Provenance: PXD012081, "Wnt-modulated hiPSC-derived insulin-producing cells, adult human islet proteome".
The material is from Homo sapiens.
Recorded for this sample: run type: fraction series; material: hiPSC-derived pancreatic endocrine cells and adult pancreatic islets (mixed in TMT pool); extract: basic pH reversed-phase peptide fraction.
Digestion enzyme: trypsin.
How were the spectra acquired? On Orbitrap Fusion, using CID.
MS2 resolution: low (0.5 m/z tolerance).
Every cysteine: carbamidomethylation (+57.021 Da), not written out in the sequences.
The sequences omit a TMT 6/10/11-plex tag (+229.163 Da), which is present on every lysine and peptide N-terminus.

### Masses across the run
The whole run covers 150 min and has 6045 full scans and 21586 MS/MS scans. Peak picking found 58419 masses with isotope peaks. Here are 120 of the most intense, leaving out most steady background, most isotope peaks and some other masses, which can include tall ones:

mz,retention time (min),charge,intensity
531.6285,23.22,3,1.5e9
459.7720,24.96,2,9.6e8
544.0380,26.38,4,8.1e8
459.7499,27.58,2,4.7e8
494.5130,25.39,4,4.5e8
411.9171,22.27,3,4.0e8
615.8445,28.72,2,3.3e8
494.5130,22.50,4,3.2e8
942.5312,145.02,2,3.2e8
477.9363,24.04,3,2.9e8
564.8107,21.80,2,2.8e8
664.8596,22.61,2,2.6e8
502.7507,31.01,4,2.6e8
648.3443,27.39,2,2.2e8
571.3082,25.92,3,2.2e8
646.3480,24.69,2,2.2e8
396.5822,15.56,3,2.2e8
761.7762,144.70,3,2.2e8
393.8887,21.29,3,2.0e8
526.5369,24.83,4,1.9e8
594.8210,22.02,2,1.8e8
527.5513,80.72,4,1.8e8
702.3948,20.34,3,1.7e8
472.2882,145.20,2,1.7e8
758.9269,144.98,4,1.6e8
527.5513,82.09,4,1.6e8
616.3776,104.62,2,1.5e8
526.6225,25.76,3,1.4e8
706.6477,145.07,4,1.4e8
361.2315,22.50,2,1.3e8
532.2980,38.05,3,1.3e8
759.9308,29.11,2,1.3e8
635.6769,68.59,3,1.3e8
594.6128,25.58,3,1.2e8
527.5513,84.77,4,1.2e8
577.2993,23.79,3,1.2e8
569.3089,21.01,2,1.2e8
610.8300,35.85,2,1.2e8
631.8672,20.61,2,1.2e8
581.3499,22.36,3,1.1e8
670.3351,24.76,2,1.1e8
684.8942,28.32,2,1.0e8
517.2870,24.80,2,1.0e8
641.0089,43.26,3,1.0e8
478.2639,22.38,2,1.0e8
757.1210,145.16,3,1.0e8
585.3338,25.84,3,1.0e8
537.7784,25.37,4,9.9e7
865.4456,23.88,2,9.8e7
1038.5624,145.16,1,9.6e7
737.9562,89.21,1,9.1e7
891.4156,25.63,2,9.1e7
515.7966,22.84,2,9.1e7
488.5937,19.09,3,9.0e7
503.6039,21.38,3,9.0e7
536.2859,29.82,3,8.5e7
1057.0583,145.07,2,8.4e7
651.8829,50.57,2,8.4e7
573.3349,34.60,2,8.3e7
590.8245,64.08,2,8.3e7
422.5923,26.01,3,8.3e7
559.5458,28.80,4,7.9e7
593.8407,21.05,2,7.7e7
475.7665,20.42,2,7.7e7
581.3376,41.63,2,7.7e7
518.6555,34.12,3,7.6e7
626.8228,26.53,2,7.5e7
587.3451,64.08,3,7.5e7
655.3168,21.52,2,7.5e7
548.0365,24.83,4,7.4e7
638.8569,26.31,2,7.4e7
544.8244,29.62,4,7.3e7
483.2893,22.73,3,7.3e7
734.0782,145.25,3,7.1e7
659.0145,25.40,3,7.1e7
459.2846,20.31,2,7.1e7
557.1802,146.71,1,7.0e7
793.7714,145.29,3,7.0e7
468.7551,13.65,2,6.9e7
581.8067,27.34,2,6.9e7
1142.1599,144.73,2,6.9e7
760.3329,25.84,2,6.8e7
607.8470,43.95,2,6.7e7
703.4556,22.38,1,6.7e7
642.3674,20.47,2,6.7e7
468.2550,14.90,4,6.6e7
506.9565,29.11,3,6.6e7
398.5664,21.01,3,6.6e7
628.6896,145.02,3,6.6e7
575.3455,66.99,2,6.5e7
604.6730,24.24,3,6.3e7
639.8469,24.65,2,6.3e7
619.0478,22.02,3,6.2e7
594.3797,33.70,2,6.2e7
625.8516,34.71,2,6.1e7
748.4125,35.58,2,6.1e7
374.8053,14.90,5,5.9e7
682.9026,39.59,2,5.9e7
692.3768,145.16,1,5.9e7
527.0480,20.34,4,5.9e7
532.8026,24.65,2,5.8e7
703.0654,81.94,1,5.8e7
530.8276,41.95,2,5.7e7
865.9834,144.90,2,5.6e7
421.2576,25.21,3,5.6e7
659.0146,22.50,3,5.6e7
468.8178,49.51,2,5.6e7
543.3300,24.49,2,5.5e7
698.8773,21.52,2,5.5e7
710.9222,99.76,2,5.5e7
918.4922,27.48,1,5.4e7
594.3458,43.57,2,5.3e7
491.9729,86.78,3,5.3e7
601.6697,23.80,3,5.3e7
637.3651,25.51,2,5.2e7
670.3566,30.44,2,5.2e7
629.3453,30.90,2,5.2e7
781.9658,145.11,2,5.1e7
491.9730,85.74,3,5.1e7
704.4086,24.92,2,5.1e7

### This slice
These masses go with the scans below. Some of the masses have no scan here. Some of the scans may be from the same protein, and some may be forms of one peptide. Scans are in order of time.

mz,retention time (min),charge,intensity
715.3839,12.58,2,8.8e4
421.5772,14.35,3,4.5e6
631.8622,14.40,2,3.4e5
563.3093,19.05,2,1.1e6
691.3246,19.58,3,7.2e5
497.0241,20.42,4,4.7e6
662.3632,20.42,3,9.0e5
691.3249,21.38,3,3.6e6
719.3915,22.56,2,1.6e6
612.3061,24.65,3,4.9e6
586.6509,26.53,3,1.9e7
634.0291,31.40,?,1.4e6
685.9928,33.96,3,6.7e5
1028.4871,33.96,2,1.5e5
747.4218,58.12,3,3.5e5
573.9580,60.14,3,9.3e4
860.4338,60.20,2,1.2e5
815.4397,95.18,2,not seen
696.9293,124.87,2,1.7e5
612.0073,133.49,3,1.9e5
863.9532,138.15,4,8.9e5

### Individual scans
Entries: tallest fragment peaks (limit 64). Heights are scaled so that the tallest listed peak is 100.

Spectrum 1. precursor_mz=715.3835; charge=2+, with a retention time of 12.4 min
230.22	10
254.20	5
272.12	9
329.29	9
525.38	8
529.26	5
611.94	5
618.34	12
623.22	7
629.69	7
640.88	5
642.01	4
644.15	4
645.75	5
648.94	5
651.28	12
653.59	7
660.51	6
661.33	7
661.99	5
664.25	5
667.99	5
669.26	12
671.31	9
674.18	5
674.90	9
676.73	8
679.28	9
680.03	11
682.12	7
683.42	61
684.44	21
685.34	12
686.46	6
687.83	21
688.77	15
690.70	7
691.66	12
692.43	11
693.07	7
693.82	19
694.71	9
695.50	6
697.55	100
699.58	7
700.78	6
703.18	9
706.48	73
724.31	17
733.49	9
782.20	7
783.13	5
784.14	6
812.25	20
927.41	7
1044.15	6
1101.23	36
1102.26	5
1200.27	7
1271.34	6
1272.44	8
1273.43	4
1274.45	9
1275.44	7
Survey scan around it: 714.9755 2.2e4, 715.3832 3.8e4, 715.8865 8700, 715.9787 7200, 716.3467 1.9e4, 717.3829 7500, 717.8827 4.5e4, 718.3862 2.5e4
Fragment annotation: 618.34 (y_6); 329.29 (b_1); 684.44 (b_5); 706.48 (precursor-H2O²⁺); 685.34 (b_5+i)
Match: VGPSNQPSTSAR (strong, 90%)

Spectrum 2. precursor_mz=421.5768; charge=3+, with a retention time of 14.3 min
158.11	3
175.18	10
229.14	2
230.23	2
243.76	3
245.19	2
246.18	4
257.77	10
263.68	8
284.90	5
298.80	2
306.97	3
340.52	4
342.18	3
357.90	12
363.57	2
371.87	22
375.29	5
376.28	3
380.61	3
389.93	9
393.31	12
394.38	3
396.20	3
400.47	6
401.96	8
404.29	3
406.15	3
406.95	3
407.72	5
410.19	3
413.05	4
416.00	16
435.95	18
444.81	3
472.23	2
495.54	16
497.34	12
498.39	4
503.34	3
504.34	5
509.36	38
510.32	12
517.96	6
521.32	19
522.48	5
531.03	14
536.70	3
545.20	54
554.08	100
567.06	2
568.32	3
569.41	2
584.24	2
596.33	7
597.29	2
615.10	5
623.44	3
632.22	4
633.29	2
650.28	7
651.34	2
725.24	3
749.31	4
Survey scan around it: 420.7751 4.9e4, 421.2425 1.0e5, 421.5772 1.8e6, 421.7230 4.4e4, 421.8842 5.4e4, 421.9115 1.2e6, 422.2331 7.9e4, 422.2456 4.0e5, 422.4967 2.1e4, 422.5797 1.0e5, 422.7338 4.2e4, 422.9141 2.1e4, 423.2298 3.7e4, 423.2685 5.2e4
Fragment annotation: 175.18 (y_1); 246.18 (y_2); 393.31 (y_3); 521.32 (y_4); 650.28 (y_5); 749.31 (y_6); 257.77 (b_2²⁺); 371.87 (b_4²⁺); 435.95 (b_5²⁺); 509.36 (b_6²⁺); 545.20 (b_7²⁺); 497.34 (b_2-NH3); 416.00 (precursor-H2O³⁺); 394.38 (y_3+i); 498.39 (b_2-NH3+i); 522.48 (y_4+i); 651.34 (y_5+i)
Match: QRVEQFAR (very strong, 99%)

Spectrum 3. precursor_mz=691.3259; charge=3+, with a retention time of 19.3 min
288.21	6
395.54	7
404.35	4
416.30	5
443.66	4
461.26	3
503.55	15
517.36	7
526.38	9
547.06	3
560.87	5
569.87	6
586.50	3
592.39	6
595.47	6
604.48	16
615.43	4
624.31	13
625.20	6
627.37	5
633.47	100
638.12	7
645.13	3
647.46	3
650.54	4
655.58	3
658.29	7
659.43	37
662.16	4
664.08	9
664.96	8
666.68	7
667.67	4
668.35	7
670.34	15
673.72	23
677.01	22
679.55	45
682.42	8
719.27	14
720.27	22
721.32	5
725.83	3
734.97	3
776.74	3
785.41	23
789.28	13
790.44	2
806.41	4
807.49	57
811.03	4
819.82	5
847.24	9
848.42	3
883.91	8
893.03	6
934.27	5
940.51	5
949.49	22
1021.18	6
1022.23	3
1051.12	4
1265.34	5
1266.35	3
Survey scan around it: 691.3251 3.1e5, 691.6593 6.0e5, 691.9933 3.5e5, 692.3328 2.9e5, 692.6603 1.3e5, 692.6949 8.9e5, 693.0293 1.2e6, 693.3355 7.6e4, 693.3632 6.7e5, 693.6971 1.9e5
Fragment annotation: 288.21 (y_2); 416.30 (y_3); 503.55 (y_4); 719.27 (y_6); 847.24 (y_7); 633.47 (y_11²⁺); 677.01 (y_12²⁺); 806.41 (y_14²⁺); 461.26 (b_3); 592.39 (b_4); 720.27 (b_5); 807.49 (b_6); 526.38 (b_8²⁺); 569.87 (b_9²⁺); 734.97 (b_12²⁺); 785.41 (b_13²⁺); 893.03 (b_15²⁺); 949.49 (b_16²⁺); 624.31 (y_11-H2O²⁺); 789.28 (b_6-H2O); 883.91 (b_15-H2O²⁺); 604.48 (y_5 or b_10-H2O²⁺); 721.32 (b_5+i); 848.42 (y_7+i)
Match: SGSMQSPM[+15.9949]SSQDTSQLR (very strong, 99%)

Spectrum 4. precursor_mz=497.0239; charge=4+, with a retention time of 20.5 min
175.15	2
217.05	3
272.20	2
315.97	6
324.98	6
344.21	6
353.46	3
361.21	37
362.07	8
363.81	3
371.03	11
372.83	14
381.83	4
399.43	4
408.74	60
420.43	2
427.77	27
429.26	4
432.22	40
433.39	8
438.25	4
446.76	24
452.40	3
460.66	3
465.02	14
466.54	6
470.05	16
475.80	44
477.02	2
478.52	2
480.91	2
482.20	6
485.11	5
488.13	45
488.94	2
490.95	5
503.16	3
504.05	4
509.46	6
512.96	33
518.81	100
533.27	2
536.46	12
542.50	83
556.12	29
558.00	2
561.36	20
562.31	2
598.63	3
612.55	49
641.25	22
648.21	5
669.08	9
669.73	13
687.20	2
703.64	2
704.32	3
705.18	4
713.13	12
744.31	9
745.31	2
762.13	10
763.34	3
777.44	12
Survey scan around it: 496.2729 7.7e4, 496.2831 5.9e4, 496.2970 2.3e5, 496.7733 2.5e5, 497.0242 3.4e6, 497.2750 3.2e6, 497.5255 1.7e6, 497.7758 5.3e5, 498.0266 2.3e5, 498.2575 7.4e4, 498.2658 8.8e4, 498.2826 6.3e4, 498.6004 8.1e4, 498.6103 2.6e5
Fragment annotation: 175.15 (y_1); 361.21 (y_3); 432.22 (y_4); 561.36 (y_5); 648.21 (y_6); 705.18 (y_7); 762.13 (y_8); 381.83 (y_8²⁺); 438.25 (y_9²⁺); 556.12 (b_8²⁺); 371.03 (b_8³⁺); 612.55 (b_9²⁺); 408.74 (b_9³⁺); 641.25 (b_10²⁺); 427.77 (b_10³⁺); 669.73 (b_11²⁺); 446.76 (b_11³⁺); 713.13 (b_12²⁺); 475.80 (b_12³⁺); 777.44 (b_13²⁺); 518.81 (b_13³⁺); 542.50 (b_14³⁺); 744.31 (y_8-H2O); 372.83 (y_8-H2O²⁺); 362.07 (y_3+i); 433.39 (y_4+i); 562.31 (y_5+i); 745.31 (y_8-H2O+i)
Match: ARRPESALLGGSEAGER (very strong, 99%)

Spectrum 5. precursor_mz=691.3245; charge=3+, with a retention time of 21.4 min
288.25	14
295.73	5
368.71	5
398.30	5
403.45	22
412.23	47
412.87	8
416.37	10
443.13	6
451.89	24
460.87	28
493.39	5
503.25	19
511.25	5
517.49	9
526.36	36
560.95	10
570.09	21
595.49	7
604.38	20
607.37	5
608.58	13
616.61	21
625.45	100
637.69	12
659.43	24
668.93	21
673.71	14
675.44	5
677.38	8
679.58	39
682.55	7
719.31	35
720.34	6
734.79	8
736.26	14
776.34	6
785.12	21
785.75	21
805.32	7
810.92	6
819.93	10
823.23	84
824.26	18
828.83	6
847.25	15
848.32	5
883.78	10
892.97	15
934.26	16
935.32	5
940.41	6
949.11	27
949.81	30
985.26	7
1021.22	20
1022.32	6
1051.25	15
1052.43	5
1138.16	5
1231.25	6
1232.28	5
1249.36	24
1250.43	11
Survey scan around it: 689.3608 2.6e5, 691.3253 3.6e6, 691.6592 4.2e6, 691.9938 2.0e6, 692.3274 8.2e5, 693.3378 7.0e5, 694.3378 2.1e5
Same precursor as scan 3, but 2 min later. A modification may sit on another residue here, which would move the fragments between the two sites. Shared peaks include scan 3's b_12²⁺, b_13²⁺, b_15²⁺, b_16²⁺, y_2, y_4, y_6 and y_7.
Fragment annotation: 288.25 (y_2); 503.25 (y_4); 719.31 (y_6); 847.25 (y_7); 934.26 (y_8); 1021.22 (y_9); 511.25 (y_9²⁺); 1249.36 (y_11); 625.45 (y_11²⁺); 668.93 (y_12²⁺); 736.26 (b_5); 823.23 (b_6); 412.23 (b_6²⁺); 1051.25 (b_8); 526.36 (b_8²⁺); 1138.16 (b_9); 570.09 (b_9²⁺); 677.38 (b_11²⁺); 734.79 (b_12²⁺); 785.75 (b_13²⁺); 828.83 (b_14²⁺); 892.97 (b_15²⁺); 949.81 (b_16²⁺); 443.13 (b_3-H2O); 805.32 (b_6-H2O); 776.34 (b_13-H2O²⁺); 819.93 (b_14-H2O²⁺); 883.78 (b_15-H2O²⁺); 940.41 (b_16-H2O²⁺); 460.87 (b_3 or b_7²⁺); 604.38 (b_10-H2O²⁺ or y_5); 720.34 (y_6+i); 824.26 (b_6+i); 848.32 (y_7+i); 935.32 (y_8+i); 1022.32 (y_9+i); 1052.43 (b_8+i); 1250.43 (y_11+i)
Match: SGSM[+15.9949]QSPMSSQDTSQLR (very strong, 99%)

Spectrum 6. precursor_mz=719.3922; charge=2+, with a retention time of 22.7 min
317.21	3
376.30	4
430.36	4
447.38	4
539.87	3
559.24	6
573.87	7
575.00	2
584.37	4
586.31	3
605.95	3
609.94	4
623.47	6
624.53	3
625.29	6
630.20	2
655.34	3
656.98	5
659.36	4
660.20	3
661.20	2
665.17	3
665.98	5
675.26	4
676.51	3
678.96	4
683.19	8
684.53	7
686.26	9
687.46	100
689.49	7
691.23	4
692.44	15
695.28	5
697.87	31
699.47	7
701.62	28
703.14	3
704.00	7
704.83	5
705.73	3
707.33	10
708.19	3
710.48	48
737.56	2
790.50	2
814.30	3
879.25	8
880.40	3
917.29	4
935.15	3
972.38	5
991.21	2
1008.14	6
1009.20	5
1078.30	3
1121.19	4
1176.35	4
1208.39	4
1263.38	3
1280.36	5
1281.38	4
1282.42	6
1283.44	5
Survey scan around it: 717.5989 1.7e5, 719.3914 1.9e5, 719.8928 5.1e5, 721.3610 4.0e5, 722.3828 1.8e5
Fragment annotation: 691.23 (y_6); 879.25 (y_8); 317.21 (b_1); 559.24 (b_3); 1176.35 (b_9); 1263.38 (b_10); 917.29 (b_7-H2O); 710.48 (precursor-H2O²⁺); 880.40 (y_8+i)
Match: SIETSSTLQSR (very strong, 99%)

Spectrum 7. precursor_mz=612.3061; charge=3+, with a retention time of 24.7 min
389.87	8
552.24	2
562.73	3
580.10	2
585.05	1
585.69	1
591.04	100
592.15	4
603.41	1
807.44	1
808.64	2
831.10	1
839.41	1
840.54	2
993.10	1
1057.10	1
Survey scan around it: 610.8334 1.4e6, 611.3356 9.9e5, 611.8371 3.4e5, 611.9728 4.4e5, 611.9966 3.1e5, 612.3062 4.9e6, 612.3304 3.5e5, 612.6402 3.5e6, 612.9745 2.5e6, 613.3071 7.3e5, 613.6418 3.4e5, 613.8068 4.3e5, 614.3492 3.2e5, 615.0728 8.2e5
Fragment annotation: 389.87 (y_4²⁺); 580.10 (a_3)
Match: M[+15.9949]CASSCDFVKR (weak, 60%); none of these (weak, 40%)

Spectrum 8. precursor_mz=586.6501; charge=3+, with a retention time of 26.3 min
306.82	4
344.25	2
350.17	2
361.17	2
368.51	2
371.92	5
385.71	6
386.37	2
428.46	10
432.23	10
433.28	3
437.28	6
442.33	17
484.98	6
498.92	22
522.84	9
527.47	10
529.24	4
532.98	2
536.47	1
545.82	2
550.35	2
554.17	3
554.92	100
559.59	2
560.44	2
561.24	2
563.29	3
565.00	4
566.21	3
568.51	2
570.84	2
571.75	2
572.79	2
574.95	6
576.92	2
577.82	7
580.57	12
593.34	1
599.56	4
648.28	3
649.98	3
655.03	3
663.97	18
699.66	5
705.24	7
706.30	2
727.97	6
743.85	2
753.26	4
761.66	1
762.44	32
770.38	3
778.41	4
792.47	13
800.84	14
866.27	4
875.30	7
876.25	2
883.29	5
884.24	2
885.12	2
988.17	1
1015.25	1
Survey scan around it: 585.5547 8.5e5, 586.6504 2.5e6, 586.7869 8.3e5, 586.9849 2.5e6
Compared with scan 4, the neutral mass is about 227.14 Da lighter. Recurring here: that scan's y_4, y_6, y_7 and y_8. Moved by the same mass, divided by the ion's charge: that scan's b_8²⁺ to 442.33 (b_6²⁺ here), b_9²⁺ to 498.92 (b_7²⁺ here), b_10²⁺ to 527.47 (b_8²⁺ here), b_12²⁺ to 599.56 (b_10²⁺ here), b_13²⁺ to 663.97 (b_11²⁺ here).
Fragment annotation: 432.23 (y_4); 648.28 (y_6); 705.24 (y_7); 762.44 (y_8); 875.30 (y_9); 770.38 (b_5); 442.33 (b_6²⁺); 498.92 (b_7²⁺); 527.47 (b_8²⁺); 599.56 (b_10²⁺); 663.97 (b_11²⁺); 727.97 (b_13²⁺); 792.47 (b_14²⁺); 580.57 (precursor-H2O³⁺); 433.28 (y_4+i); 706.30 (y_7+i); 876.25 (y_9+i)
Match: RPESALLGGSEAGER (very strong, 99%)

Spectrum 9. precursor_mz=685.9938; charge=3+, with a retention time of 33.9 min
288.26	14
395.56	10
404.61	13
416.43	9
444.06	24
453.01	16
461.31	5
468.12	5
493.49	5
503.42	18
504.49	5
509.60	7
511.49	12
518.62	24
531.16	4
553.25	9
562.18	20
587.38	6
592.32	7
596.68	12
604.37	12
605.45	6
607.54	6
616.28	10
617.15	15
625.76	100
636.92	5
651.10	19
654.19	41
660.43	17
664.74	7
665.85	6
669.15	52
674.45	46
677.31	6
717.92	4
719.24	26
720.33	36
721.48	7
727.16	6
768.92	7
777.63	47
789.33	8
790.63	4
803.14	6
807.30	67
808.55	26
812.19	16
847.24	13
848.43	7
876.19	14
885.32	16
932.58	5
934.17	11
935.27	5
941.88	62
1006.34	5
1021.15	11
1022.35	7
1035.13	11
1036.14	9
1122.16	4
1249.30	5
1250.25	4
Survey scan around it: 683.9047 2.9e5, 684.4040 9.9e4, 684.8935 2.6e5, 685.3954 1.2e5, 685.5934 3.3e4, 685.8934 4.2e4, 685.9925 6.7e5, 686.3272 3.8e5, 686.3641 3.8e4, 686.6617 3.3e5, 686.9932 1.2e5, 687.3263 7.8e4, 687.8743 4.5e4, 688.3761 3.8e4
Compared with scan 5, this peptide measures about 15.99 Da lighter. Shared peaks include that scan's y_2, y_4, y_6, y_7, y_8, y_9²⁺ and y_11²⁺. Shifted by that mass, divided by the ion's charge: that scan's b_5 to 720.33, b_6 to 807.30, b_8²⁺ to 518.62, b_9²⁺ to 562.18, b_13²⁺ to 777.63.
Fragment annotation: 288.26 (y_2); 416.43 (y_3); 503.42 (y_4); 604.37 (y_5); 719.24 (y_6); 847.24 (y_7); 934.17 (y_8); 511.49 (y_9²⁺); 625.76 (y_11²⁺); 461.31 (b_3); 592.32 (b_4); 720.33 (b_5); 807.30 (b_6); 518.62 (b_8²⁺); 562.18 (b_9²⁺); 777.63 (b_13²⁺); 885.32 (b_15²⁺); 941.88 (b_16²⁺); 616.28 (y_11-H2O²⁺); 717.92 (b_12-H2O²⁺); 932.58 (b_16-H2O²⁺); 660.43 (b_11-H2O²⁺ or y_12-NH3²⁺); 669.15 (y_12²⁺ or b_11²⁺); 789.33 (b_6-H2O or y_14-H2O²⁺); 504.49 (y_4+i); 721.48 (b_5+i); 848.43 (y_7+i); 935.27 (y_8+i)
Match: SGSMQSPMSSQDTSQLR (very strong, 99%)

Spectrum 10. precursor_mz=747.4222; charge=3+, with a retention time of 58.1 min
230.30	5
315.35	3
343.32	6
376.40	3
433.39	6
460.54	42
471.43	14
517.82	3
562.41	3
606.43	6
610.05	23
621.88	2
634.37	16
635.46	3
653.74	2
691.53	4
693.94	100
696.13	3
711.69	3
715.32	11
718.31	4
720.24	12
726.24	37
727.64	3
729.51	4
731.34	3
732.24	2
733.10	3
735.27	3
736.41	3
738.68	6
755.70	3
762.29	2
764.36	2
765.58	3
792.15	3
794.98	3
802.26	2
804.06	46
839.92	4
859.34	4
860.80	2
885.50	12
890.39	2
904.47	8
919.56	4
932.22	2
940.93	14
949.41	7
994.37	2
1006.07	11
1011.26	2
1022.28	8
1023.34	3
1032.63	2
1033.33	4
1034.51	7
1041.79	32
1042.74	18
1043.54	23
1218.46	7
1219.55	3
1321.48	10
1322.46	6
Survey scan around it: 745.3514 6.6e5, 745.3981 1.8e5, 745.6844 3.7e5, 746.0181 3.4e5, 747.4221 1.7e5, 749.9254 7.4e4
Fragment annotation: 376.40 (y_1); 433.39 (y_2); 562.41 (y_3); 919.56 (y_4); 460.54 (y_4²⁺); 1034.51 (y_5); 517.82 (y_5²⁺); 610.05 (y_7²⁺); 691.53 (y_8²⁺); 720.24 (y_9²⁺); 804.06 (y_11²⁺); 885.50 (y_12²⁺); 949.41 (y_13²⁺); 343.32 (b_1); 471.43 (b_2); 634.37 (b_3); 731.34 (b_4); 859.34 (b_6); 1022.28 (b_7); 1321.48 (b_10); 839.92 (b_11²⁺); 904.47 (b_12²⁺); 315.35 (a_1); 606.43 (a_3); 940.93 (y_13-NH3²⁺ or y_13-H2O²⁺); 635.46 (b_3+i); 1023.34 (b_7+i); 1322.46 (b_10+i)
Match: LQYPAGYPSDKEGK (very strong, 99%)

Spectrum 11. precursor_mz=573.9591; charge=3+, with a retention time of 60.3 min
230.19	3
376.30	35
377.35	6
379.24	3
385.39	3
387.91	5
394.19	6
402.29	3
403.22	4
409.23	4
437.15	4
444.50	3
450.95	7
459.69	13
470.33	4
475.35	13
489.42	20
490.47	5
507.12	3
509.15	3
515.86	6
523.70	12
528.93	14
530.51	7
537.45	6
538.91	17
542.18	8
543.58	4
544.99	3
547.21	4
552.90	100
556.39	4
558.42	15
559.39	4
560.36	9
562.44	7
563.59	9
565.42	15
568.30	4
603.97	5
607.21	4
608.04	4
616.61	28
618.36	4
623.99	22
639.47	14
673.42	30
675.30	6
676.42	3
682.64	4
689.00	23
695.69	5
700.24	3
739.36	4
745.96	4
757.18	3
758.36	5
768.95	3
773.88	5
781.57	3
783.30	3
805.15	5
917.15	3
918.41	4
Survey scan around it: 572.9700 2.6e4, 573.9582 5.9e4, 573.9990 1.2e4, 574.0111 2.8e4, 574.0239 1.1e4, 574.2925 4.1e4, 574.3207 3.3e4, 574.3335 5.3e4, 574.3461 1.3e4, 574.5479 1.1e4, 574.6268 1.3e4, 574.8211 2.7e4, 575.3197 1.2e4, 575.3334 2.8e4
Fragment annotation: 376.30 (y_1); 489.42 (y_2); 618.36 (y_3); 537.45 (b_2); 700.24 (b_3); 459.69 (b_5²⁺); 523.70 (b_6²⁺); 616.61 (b_8²⁺); 739.36 (b_4-H2O); 490.47 (y_2+i)
Match: FCYGCQGELK (strong, 90%)

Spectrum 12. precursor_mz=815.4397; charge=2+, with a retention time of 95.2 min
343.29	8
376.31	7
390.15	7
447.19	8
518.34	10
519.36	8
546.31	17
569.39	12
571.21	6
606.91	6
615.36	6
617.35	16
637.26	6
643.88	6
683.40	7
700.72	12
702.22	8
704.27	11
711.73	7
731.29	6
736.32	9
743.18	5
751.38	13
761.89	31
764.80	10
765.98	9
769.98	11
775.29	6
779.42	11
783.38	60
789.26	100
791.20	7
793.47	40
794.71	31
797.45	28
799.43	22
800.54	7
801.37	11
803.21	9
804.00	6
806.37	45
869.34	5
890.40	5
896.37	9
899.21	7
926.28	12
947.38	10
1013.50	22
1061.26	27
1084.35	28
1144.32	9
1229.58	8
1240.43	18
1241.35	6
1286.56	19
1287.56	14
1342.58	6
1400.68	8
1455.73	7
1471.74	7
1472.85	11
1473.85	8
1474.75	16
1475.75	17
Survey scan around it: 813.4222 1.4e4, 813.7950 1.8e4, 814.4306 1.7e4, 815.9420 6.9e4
Fragment annotation: 569.39 (y_5); 683.40 (y_6); 869.34 (y_7); 926.28 (y_8); 1013.50 (y_9); 1084.35 (y_10); 1240.43 (y_12); 390.15 (b_1); 447.19 (b_2); 546.31 (b_3); 617.35 (b_4); 704.27 (b_5); 947.38 (b_7); 1061.26 (b_8); 1229.58 (b_10); 1342.58 (b_11); 1455.73 (b_12); 743.18 (b_6-H2O); 518.34 (a_3); 806.37 (precursor-H2O²⁺); 1241.35 (y_12+i)
Match: CGVASGWNPAILR (very strong, 99%)

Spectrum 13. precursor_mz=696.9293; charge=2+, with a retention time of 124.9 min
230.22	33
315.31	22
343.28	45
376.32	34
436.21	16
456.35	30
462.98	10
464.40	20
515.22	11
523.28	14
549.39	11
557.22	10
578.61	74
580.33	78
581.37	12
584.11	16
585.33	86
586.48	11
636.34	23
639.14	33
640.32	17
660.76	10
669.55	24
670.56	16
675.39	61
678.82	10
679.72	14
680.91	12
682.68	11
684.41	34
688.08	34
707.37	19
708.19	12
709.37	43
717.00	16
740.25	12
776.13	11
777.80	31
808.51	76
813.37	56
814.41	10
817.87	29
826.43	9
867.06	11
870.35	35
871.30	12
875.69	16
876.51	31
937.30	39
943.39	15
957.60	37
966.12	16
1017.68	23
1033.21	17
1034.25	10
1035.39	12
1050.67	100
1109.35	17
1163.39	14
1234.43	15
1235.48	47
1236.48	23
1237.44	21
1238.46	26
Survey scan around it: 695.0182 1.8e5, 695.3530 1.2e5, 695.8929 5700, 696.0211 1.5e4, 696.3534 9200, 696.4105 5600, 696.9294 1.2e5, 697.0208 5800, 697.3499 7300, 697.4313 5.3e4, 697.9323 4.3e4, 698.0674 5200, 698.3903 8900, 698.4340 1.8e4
Fragment annotation: 376.32 (y_1); 523.28 (y_2); 580.33 (y_3); 709.37 (y_4); 808.51 (y_5); 937.30 (y_6); 1050.67 (y_7); 343.28 (b_1); 456.35 (b_2); 585.33 (b_3); 684.41 (b_4); 813.37 (b_5); 870.35 (b_6); 1017.68 (b_7); 315.31 (a_1); 557.22 (a_3); 688.08 (precursor-H2O²⁺); 581.37 (y_3+i); 586.48 (b_3+i); 814.41 (b_5+i); 871.30 (b_6+i)
Match: ILEVEGFK (very strong, 99%)

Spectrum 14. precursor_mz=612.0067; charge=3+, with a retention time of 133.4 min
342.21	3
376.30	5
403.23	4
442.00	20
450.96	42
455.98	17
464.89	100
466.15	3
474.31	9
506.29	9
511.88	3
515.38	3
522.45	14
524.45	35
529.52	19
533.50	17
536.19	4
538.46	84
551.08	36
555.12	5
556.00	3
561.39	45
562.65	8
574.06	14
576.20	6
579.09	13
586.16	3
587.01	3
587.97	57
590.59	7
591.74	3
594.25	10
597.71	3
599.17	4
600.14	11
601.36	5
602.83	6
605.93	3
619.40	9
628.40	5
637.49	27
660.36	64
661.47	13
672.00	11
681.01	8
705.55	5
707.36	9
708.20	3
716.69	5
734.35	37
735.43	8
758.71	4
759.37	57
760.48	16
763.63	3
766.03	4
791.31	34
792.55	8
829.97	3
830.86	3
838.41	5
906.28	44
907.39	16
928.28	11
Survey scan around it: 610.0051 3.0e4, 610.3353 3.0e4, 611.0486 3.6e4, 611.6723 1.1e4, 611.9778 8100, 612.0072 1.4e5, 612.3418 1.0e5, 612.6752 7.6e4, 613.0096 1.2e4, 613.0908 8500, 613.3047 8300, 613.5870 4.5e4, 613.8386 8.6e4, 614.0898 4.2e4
Fragment annotation: 403.23 (y_3); 474.31 (y_4); 561.39 (y_5); 660.36 (y_6); 759.37 (y_7); 906.28 (y_8); 522.45 (y_9²⁺); 551.08 (y_10²⁺); 506.29 (b_2); 619.40 (b_3); 734.35 (b_4); 791.31 (b_5); 928.28 (b_6); 464.89 (b_6²⁺); 538.46 (b_7²⁺); 587.97 (b_8²⁺); 637.49 (b_9²⁺); 681.01 (b_10²⁺); 766.03 (b_12²⁺); 672.00 (b_10-H2O²⁺); 707.36 (b_11-H2O²⁺); 661.47 (y_6+i); 735.43 (b_4+i); 760.48 (y_7+i); 907.39 (y_8+i)
Match: YLLN[+0.9840]GHFVVSAVER (very strong, 99%)

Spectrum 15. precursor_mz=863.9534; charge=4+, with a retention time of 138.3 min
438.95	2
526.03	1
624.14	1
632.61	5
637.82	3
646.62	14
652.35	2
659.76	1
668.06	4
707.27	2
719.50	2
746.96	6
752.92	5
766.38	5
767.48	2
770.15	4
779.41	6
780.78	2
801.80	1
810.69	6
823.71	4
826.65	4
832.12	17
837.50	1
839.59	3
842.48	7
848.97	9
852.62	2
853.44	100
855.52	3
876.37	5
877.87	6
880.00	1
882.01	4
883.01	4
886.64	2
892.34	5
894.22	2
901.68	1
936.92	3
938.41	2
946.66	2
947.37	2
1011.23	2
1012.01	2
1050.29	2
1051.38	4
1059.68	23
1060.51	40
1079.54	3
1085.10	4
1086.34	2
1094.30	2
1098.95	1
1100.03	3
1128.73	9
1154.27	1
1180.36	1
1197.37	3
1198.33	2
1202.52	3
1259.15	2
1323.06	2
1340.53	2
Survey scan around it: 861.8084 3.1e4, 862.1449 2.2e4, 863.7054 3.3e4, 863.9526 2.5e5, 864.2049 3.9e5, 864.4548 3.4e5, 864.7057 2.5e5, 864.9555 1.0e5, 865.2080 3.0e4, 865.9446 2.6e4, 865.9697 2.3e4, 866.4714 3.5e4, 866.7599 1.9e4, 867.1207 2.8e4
Fragment annotation: 779.41 (y_7); 719.50 (y_11²⁺); 826.65 (y_13²⁺); 1060.51 (y_17²⁺); 1128.73 (y_18²⁺); 876.37 (y_8-H2O)
Match: TGTYRQ[+0.9840]LFHPEQLITGKEDAANNYAR (weak, 60%); TGTYRQLFHPEQ[+0.9840]LITGKEDAANNYAR (very weak, 15%); TGTYR[+0.9840]QLFHPEQLITGKEDAANNYAR (very weak, 15%)
The fragments leave the site open.

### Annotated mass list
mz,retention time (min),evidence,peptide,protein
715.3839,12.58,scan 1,VGPSNQPSTSAR,UHRF2
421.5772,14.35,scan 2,QRVEQFAR,SHMT2
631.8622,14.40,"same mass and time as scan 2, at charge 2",QRVEQFAR,SHMT2
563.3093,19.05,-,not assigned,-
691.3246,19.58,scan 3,SGSMQSPM[+15.9949]SSQDTSQLR,VWA5A
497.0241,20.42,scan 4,ARRPESALLGGSEAGER,VGF
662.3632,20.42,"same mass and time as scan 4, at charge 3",ARRPESALLGGSEAGER,VGF
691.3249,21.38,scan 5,SGSM[+15.9949]QSPMSSQDTSQLR,VWA5A
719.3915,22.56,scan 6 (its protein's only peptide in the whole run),SIETSSTLQSR,CDK5RAP2 (rests on one peptide)
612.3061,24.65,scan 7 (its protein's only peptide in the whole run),M[+15.9949]CASSCDFVKR (uncertain),"LY6H, if the peptide is right (rests on one peptide)"
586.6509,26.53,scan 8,RPESALLGGSEAGER,VGF
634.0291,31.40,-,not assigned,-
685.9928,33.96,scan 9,SGSMQSPMSSQDTSQLR,VWA5A
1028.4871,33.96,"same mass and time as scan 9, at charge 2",SGSMQSPMSSQDTSQLR,VWA5A
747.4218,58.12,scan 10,LQYPAGYPSDKEGK,UHRF2
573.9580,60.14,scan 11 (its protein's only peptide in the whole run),FCYGCQGELK,GTF2H2C (or a close relative) (rests on one peptide)
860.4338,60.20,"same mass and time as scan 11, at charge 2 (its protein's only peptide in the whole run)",FCYGCQGELK,GTF2H2C (or a close relative) (rests on one peptide)
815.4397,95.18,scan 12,CGVASGWNPAILR,ADAMTS15
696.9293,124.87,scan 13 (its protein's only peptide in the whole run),ILEVEGFK,CCDC77 (rests on one peptide)
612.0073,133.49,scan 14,YLLN[+0.9840]GHFVVSAVER,ADAMTS15
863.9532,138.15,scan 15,TGTYRQ[+0.9840]LFHPEQLITGKEDAANNYAR (site uncertain),TUBA1A (or a close relative)

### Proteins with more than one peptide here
- Scans 1 and 10: 2 peptides of E3 ubiquitin-protein ligase UHRF2 (UHRF2, Q96PU4). These scans cover residues 105-116 and 635-648 of its 802 residues.
- Scans 4 and 8: 2 peptides of Neurosecretory protein VGF (VGF, O15240). These scans cover residues 279-295 of its 615 residues.
- Scans 12 and 14: 2 peptides of A disintegrin and metalloproteinase with thrombospondin motifs 15 (ADAMTS15, Q8TE58). These scans cover residues 174-186 and 735-748 of its 950 residues.